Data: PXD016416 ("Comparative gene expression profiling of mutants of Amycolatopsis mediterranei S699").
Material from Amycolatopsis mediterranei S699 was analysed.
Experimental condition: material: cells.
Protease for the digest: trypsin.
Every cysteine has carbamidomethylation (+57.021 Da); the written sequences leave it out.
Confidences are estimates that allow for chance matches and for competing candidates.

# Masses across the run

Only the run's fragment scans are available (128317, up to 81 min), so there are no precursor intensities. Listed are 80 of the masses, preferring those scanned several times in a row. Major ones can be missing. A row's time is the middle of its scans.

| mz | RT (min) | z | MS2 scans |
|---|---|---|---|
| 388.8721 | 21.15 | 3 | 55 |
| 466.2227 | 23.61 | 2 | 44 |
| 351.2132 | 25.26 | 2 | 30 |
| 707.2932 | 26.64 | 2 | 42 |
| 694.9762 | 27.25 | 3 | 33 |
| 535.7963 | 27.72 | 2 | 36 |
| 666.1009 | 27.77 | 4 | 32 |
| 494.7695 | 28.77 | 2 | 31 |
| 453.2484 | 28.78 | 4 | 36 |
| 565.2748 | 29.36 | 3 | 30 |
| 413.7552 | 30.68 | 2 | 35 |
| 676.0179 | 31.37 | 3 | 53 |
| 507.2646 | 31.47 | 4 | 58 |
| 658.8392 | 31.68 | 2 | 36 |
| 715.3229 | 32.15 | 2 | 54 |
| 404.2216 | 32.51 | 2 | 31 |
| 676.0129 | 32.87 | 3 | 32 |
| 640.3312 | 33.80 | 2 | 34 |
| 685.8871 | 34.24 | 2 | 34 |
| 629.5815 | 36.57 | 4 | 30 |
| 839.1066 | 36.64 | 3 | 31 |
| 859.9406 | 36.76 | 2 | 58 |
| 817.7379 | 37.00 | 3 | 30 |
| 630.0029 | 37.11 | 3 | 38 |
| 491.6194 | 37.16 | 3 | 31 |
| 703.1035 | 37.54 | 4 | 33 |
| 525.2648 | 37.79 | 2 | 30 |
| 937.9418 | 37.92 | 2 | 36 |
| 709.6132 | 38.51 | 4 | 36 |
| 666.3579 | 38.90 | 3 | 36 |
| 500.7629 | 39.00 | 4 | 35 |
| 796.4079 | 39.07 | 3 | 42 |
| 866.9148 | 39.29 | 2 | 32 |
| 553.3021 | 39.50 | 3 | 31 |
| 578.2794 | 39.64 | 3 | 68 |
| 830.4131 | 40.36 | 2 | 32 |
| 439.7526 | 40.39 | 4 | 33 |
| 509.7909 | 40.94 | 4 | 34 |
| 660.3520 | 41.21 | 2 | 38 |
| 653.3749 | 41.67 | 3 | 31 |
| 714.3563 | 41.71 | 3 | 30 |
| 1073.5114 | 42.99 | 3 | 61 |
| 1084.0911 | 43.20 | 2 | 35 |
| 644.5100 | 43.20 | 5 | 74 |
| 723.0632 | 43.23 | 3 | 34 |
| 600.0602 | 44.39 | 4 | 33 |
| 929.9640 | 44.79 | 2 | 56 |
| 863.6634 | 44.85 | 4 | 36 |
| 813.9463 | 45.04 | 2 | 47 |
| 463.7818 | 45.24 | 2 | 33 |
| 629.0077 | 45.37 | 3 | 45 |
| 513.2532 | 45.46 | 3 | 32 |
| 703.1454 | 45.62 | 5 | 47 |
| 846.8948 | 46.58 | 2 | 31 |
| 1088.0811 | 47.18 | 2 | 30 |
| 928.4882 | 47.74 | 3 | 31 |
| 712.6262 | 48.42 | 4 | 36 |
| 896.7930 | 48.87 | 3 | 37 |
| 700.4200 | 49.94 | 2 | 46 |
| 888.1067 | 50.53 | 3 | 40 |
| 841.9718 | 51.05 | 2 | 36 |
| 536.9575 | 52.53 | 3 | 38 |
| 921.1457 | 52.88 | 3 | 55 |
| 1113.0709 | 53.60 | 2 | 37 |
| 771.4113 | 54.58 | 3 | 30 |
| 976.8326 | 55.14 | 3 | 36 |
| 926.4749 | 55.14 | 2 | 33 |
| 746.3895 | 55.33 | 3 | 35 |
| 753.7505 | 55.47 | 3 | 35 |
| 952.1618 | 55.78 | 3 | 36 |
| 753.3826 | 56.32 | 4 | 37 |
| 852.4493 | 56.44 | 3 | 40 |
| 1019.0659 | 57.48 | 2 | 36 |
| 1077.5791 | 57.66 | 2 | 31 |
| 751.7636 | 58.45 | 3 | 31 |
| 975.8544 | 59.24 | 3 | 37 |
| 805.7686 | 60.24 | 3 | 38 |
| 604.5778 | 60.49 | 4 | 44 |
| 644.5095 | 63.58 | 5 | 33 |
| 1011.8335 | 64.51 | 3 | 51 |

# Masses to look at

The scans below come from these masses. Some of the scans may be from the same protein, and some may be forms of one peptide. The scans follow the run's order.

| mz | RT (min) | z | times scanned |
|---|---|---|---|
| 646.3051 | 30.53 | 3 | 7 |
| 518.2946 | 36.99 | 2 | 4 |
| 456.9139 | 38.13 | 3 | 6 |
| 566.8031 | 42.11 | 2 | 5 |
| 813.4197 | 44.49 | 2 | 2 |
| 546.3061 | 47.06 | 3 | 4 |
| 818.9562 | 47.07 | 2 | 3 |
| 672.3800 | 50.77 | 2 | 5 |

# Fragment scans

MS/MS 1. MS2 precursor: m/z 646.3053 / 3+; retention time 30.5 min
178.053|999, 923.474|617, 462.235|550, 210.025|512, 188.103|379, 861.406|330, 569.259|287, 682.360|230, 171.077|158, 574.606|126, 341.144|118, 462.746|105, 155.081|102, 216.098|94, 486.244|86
Top hit: NTPGGELDTEPGSPVHSSR
Conf.: 0.60
Protein: biotin carboxylase (RAM_21220, A0A9R0NY31), if the peptide is right
Annotation:
y9 923.474
y9²⁺ 462.235
a2 188.103
y17²⁺ 861.406
internal PGGELD 569.259
y6 682.360
y17³⁺ 574.606
internal PGGE 341.144
internal PG 155.081
b2 216.098
y4 486.244

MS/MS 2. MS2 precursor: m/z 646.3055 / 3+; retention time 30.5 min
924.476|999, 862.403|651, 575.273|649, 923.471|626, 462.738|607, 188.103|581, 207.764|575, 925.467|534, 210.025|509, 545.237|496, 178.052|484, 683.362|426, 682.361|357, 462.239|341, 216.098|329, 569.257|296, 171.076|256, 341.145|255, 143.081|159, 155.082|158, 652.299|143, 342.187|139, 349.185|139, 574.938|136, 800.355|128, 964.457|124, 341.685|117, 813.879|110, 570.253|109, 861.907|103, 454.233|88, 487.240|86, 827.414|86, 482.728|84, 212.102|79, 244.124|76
Top hit: NTPGGELDTEPGSPVHSSR
Conf.: 0.60
Protein: biotin carboxylase (RAM_21220, A0A9R0NY31), if the peptide is right
Annotation:
y9 923.471
a2 188.103
y6 682.361
y9²⁺ 462.239
b2 216.098
internal PGGELD 569.257
internal PGGE 341.145
b7-NH3 652.299
y3 349.185
y6²⁺ 341.685
internal PGGEL 454.233
internal PGG 212.102

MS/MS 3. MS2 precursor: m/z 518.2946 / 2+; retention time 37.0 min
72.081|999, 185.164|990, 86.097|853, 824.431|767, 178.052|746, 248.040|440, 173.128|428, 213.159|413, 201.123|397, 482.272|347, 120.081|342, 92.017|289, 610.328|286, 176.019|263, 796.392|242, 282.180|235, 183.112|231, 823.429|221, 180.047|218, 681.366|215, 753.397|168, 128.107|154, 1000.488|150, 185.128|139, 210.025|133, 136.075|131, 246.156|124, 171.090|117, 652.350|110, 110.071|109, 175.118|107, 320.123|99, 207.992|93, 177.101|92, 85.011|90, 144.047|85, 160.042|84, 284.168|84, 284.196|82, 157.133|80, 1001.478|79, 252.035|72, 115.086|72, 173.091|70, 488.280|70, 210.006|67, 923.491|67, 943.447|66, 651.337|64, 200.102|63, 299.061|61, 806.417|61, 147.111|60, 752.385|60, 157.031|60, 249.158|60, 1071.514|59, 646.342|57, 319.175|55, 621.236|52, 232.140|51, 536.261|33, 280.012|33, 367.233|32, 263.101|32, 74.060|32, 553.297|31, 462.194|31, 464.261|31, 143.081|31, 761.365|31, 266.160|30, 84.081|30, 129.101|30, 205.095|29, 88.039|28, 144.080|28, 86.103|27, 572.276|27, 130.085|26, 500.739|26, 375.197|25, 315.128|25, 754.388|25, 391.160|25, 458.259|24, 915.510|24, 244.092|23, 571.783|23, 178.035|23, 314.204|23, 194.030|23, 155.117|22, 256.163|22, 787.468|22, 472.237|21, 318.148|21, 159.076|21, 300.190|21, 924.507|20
Top hit: LVATYLEAR
Conf.: 0.99
Protein: biotin carboxylase (RAM_21220, A0A9R0NY31)
Annotation:
immonium V 72.081
a2 185.164
immonium L/I 86.097
b2 213.159
y7 823.429
immonium Y 136.075
y2 246.156
y1 175.118
b3 284.196
y4 488.280
y5 651.337
y6 752.385
b4-H2O 367.233
immonium T 74.060
y3 375.197
Likely also present: VTVIAAGFDAGAPTHK [z=3] - y1 147.111, b2 201.123, y2 284.168, b3 300.190, y4 482.272, y6 610.328, y7 681.366, y8 796.392, y11 1071.514

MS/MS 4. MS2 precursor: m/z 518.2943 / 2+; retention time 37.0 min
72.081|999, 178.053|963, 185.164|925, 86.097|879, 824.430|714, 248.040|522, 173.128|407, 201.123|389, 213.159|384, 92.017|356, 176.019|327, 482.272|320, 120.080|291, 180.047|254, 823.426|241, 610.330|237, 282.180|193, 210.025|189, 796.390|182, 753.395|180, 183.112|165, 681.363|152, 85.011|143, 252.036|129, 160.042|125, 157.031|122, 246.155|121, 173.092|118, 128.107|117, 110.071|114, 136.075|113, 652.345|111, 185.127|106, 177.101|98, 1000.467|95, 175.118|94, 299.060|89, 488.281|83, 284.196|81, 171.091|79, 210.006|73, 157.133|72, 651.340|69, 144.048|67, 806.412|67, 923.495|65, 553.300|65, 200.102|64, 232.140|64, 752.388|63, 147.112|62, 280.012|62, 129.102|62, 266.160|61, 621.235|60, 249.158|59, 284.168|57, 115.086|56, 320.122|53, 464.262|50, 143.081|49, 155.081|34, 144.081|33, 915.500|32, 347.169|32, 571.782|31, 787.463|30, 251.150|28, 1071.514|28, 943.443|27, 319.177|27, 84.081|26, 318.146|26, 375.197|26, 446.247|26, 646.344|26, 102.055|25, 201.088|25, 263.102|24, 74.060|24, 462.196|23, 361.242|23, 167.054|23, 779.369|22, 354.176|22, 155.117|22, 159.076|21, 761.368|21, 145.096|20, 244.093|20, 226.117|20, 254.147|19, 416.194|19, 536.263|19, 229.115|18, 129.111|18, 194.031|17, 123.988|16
Same precursor as scan 3 and at about the same time. Shared peaks include scan 3's b3, y1, y2, y3, y4, y5, y6 and y7.
Top hit: LVATYLEAR
Conf.: 0.99
Protein: biotin carboxylase (RAM_21220, A0A9R0NY31)
Annotation:
immonium V 72.081
a2 185.164
immonium L/I 86.097
b2 213.159
y7 823.426
y2 246.155
immonium Y 136.075
y1 175.118
y4 488.281
b3 284.196
y5 651.340
y6 752.388
y3 375.197
immonium E 102.055
immonium T 74.060
immonium R 129.111
Likely also present: VTVIAAGFDAGAPTHK [z=3] - y1 147.112, b2 201.123, y2 284.168, y4 482.272, y6 610.330, y7 681.363, y8 796.390, y11 1071.514

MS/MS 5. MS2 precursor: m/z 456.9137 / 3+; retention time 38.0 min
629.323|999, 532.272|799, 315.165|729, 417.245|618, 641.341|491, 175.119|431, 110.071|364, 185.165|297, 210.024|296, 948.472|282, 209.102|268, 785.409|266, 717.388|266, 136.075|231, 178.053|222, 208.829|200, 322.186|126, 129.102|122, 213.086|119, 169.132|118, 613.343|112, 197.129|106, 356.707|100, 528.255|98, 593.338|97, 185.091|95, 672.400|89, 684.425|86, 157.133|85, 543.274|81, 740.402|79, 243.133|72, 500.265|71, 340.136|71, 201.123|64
Top hit: VLAHYGVPDLER
Conf.: 0.99
Protein: biotin carboxylase (RAM_21220, A0A9R0NY31)
Annotation:
y5 629.323
y4 532.272
y5²⁺ 315.165
y3 417.245
b6 641.341
y1 175.119
immonium H 110.071
a2 185.165
y8 948.472
internal AH 209.102
y7 785.409
immonium Y 136.075
internal LAH 322.186
internal PD 213.086
internal VP-CO 169.132
a6 613.343
internal VP 197.129
internal PD-CO 185.091
y9²⁺ 543.274
b7 740.402
internal LE 243.133

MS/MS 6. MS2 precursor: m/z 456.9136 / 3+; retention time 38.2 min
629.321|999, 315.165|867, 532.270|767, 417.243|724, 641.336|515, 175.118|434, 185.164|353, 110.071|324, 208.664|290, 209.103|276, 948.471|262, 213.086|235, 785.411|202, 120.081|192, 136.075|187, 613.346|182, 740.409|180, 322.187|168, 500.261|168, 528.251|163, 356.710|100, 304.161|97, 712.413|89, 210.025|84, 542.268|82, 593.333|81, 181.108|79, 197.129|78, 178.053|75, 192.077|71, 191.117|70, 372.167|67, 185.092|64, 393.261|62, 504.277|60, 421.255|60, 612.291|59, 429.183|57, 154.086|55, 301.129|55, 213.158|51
Same precursor as scan 5 and at about the same time. The peaks in common include scan 5's b7, y1, y3, y4, y5, y5²⁺, y7 and y8.
Top hit: VLAHYGVPDLER
Conf.: 0.99
Protein: biotin carboxylase (RAM_21220, A0A9R0NY31)
Annotation:
y5 629.321
y5²⁺ 315.165
y4 532.270
y3 417.243
b6 641.336
y1 175.118
a2 185.164
immonium H 110.071
internal AH 209.103
y8 948.471
internal PD 213.086
y7 785.411
immonium Y 136.075
a6 613.346
b7 740.409
internal LAH 322.187
y2 304.161
a7 712.413
internal AH-CO 181.108
internal VP 197.129
internal AHY 372.167
internal PD-CO 185.092
a4 393.261
b4 421.255
y5-NH3 612.291
internal AHYG 429.183
internal HY 301.129
b2 213.158

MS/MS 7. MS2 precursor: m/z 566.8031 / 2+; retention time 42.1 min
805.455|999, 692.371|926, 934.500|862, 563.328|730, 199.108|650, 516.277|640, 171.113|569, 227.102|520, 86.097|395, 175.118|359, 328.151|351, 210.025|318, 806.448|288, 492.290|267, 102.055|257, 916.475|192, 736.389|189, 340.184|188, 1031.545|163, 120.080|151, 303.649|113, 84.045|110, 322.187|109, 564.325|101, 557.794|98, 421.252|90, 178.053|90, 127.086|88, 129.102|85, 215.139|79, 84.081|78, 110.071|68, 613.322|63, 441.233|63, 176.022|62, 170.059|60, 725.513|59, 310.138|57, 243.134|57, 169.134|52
Top hit: TPELEAAVFR
Conf.: 0.99
Protein: biotin carboxylase (RAM_21220, A0A9R0NY31)
Annotation:
y7 805.455
y6 692.371
y8 934.500
y5 563.328
b2 199.108
y9²⁺ 516.277
a2 171.113
internal PE 227.102
immonium L/I 86.097
y1 175.118
b3 328.151
y4 492.290
immonium E 102.055
y8-H2O 916.475
internal PEL 340.184
y9 1031.545
immonium F 120.080
immonium E-H2O 84.045
y2 322.187
precursor-H2O²⁺ 557.794
y3 421.252
internal EL-CO 215.139
b4 441.233
b3-H2O 310.138
internal EL 243.134

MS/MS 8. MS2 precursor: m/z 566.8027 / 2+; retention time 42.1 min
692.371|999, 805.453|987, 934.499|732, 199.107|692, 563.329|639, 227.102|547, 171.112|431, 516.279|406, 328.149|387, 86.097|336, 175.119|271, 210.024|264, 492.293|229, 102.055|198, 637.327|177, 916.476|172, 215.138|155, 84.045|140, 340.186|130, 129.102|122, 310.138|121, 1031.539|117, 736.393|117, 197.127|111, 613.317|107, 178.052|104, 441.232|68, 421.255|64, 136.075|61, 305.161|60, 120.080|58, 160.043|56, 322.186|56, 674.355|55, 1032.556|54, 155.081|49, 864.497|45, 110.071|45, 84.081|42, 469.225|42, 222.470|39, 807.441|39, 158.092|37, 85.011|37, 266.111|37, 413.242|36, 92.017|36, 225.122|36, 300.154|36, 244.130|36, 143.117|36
Same precursor as scan 7 and at about the same time. Shared peaks include scan 7's y2, y3, y4, y5, y6, y7, y8 and y9²⁺.
Top hit: TPELEAAVFR
Conf.: 0.99
Protein: biotin carboxylase (RAM_21220, A0A9R0NY31)
Annotation:
y6 692.371
y7 805.453
y8 934.499
b2 199.107
y5 563.329
internal PE 227.102
a2 171.112
y9²⁺ 516.279
b3 328.149
immonium L/I 86.097
y1 175.119
y4 492.293
immonium E 102.055
immonium E-H2O 84.045
internal PEL 340.186
b3-H2O 310.138
b4 441.232
y3 421.255
y2-NH3 305.161
immonium F 120.080
y2 322.186
y6-H2O 674.355
internal PELE 469.225
y1-NH3 158.092
a4 413.242
a3 300.154

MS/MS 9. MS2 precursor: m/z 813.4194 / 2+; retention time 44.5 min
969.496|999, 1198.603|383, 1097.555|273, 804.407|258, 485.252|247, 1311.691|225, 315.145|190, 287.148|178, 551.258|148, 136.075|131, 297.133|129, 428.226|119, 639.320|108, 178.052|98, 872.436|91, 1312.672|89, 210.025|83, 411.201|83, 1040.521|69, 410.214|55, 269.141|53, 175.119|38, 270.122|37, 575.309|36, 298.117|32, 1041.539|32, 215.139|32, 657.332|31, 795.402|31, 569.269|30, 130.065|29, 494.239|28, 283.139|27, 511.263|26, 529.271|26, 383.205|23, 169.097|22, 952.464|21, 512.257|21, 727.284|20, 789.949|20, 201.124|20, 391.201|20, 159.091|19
Top hit: QWLTGAPPAEALSER
Conf.: 0.99
Protein: biotin carboxylase (RAM_21220, A0A9R0NY31)
Annotation:
y9 969.496
y12 1198.603
y11 1097.555
precursor-H2O²⁺ 804.407
y9²⁺ 485.252
y13 1311.691
b2 315.145
a2 287.148
b2-H2O 297.133
b3 428.226
b6-H2O 639.320
y8 872.436
b3-NH3 411.201
y10 1040.521
b3-H2O 410.214
y1 175.119
y5 575.309
b2-NH3 298.117
internal LT 215.139
b6 657.332
b5-NH3 569.269
b4-H2O 511.263
b4 529.271
internal AP 169.097
y9-NH3 952.464
b4-NH3 512.257
internal LS 201.124
y3 391.201
immonium W 159.091

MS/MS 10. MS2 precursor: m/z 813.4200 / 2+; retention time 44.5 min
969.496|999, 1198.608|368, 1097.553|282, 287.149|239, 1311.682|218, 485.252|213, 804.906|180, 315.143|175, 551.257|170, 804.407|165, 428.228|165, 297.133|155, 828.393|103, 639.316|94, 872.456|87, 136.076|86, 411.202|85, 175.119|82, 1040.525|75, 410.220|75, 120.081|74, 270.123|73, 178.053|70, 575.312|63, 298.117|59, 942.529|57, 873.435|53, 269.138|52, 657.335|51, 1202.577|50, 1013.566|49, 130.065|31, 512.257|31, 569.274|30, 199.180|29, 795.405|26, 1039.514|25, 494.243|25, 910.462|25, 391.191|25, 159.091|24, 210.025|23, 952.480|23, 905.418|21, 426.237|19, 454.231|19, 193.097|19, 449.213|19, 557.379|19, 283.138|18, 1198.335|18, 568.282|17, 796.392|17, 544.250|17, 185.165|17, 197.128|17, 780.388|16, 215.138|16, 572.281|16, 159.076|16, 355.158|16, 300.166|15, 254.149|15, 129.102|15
Same precursor as scan 9 and at about the same time. Recurring here: scan 9's y3, y5, y9, y9²⁺, y10, y11, y12 and y13.
Top hit: QWLTGAPPAEALSER
Conf.: 0.99
Protein: biotin carboxylase (RAM_21220, A0A9R0NY31)
Annotation:
y9 969.496
y12 1198.608
y11 1097.553
a2 287.149
y13 1311.682
y9²⁺ 485.252
precursor-NH3²⁺ 804.906
b2 315.143
precursor-H2O²⁺ 804.407
b3 428.228
b2-H2O 297.133
b6-H2O 639.316
b3-NH3 411.202
y1 175.119
y10 1040.525
b3-H2O 410.220
y5 575.312
b2-NH3 298.117
b6 657.335
b5-NH3 569.274
y3 391.191
immonium W 159.091
y9-NH3 952.480
b5-H2O 568.282
internal LT-H2O 197.128
internal LT 215.138
internal TG 159.076

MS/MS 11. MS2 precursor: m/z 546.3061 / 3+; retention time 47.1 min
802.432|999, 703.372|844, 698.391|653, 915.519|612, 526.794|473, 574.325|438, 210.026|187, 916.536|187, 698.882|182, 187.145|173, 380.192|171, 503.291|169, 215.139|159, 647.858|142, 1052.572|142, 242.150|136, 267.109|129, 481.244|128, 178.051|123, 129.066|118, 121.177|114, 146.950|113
Top hit: AGLTLEHLVEATQVR
Conf.: 0.99
Protein: biotin carboxylase (RAM_21220, A0A9R0NY31)
Annotation:
y7 802.432
y6 703.372
y12²⁺ 698.391
y8 915.519
y9²⁺ 526.794
y5 574.325
b9-H2O 916.536
internal LT-CO 187.145
internal LEH 380.192
y4 503.291
internal LT 215.139
y11²⁺ 647.858
y9 1052.572
b3 242.150
internal EH 267.109
b2 129.066

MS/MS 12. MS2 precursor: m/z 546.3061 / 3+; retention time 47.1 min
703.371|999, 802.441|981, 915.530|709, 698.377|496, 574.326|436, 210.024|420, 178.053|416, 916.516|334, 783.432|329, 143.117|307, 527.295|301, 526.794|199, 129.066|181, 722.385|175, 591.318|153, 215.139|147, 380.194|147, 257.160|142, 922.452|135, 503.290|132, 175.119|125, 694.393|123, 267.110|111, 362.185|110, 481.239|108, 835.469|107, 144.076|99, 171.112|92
Same precursor as scan 11 and at about the same time. The peaks in common include that scan's b2, y4, y5, y6, y7, y8, y9²⁺ and y12²⁺.
Top hit: AGLTLEHLVEATQVR
Conf.: 0.99
Protein: biotin carboxylase (RAM_21220, A0A9R0NY31)
Annotation:
y6 703.371
y7 802.441
y8 915.530
y12²⁺ 698.377
y5 574.326
b9-H2O 916.516
y14²⁺ 783.432
internal GL-CO 143.117
y9²⁺ 526.794
b2 129.066
b7 722.385
y10²⁺ 591.318
internal LT 215.139
internal LEH 380.194
y2-NH3 257.160
y4 503.290
y1 175.119
internal EH 267.110
internal TLEH 481.239
b8 835.469
internal GL 171.112

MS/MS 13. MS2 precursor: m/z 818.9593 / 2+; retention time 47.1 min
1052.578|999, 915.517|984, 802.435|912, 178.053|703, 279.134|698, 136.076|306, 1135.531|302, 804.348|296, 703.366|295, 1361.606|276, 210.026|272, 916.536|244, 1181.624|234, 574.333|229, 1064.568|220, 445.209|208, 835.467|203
Same neutral mass as scan 11, in a different charge state and at about the same time. Shared peaks include scan 11's y5, y6, y7, y8 and y9.
Top hit: AGLTLEHLVEATQVR
Conf.: 0.90
Protein: biotin carboxylase (RAM_21220, A0A9R0NY31)
Annotation:
y9 1052.578
y8 915.517
y7 802.435
y6 703.366
b9-H2O 916.536
y10 1181.624
y5 574.333
b8 835.467

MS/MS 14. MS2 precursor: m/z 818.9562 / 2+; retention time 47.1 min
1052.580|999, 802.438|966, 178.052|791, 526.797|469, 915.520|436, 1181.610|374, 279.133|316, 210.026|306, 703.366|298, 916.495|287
Same neutral mass as scan 11, at another charge and at about the same time. Recurring here: scan 11's y6, y7, y8, y9 and y9²⁺.
Top hit: AGLTLEHLVEATQVR
Conf.: 0.90
Protein: biotin carboxylase (RAM_21220, A0A9R0NY31)
Annotation:
y9 1052.580
y7 802.438
y9²⁺ 526.797
y8 915.520
y10 1181.610
y6 703.366

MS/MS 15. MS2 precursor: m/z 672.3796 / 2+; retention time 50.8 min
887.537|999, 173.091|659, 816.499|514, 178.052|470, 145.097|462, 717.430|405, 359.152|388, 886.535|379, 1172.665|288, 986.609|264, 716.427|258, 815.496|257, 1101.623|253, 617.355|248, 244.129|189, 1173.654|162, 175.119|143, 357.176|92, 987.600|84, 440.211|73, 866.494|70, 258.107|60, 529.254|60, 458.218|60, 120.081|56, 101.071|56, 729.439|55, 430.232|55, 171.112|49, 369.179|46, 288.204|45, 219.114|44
Top hit: TAADVAVVSELLR
Conf.: 0.99
Protein: biotin carboxylase (RAM_21220, A0A9R0NY31)
Annotation:
b2 173.091
a2 145.097
b4 359.152
y8 886.535
y6 716.427
y7 815.496
y5 617.355
b3 244.129
y1 175.119
internal AADV 357.176
b5-H2O 440.211
internal AAD 258.107
b6 529.254
b5 458.218
internal VA 171.112
y2 288.204

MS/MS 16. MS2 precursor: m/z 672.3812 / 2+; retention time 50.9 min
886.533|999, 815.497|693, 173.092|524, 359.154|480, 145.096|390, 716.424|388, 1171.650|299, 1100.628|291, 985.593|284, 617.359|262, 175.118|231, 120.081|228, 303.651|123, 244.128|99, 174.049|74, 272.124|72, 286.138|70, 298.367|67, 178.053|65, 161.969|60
The same precursor as scan 15 and at about the same time. Shared peaks include that scan's b2, b3, b4, y1, y5, y6, y7 and y8.
Top hit: TAADVAVVSELLR
Conf.: 0.99
Protein: biotin carboxylase (RAM_21220, A0A9R0NY31)
Annotation:
y8 886.533
y7 815.497
b2 173.092
b4 359.154
a2 145.096
y6 716.424
y11 1171.650
y10 1100.628
y9 985.593
y5 617.359
y1 175.118
b3 244.128
internal ADV 286.138

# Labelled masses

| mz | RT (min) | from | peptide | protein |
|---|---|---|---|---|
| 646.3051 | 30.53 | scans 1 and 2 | NTPGGELDTEPGSPVHSSR (uncertain) | biotin carboxylase (A0A9R0NY31), if the peptide is right |
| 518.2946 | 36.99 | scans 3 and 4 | LVATYLEAR | biotin carboxylase (A0A9R0NY31) |
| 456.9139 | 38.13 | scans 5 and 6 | VLAHYGVPDLER | biotin carboxylase (A0A9R0NY31) |
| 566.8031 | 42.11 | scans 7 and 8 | TPELEAAVFR | biotin carboxylase (A0A9R0NY31) |
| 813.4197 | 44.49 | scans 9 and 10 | QWLTGAPPAEALSER | biotin carboxylase (A0A9R0NY31) |
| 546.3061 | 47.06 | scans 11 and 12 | AGLTLEHLVEATQVR | biotin carboxylase (A0A9R0NY31) |
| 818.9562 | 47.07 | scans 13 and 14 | AGLTLEHLVEATQVR | biotin carboxylase (A0A9R0NY31) |
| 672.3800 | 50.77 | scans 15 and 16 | TAADVAVVSELLR | biotin carboxylase (A0A9R0NY31) |

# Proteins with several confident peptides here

- Scans 3, 4, 5, 6, 7, 8, 9, 10, 11, 12, 13, 14, 15 and 16: 6 peptides of biotin carboxylase (RAM_21220, A0A9R0NY31). These scans cover residues 713-721, 794-815 and 823-865 of its 1825 residues. Scans 1 and 2 may belong here too.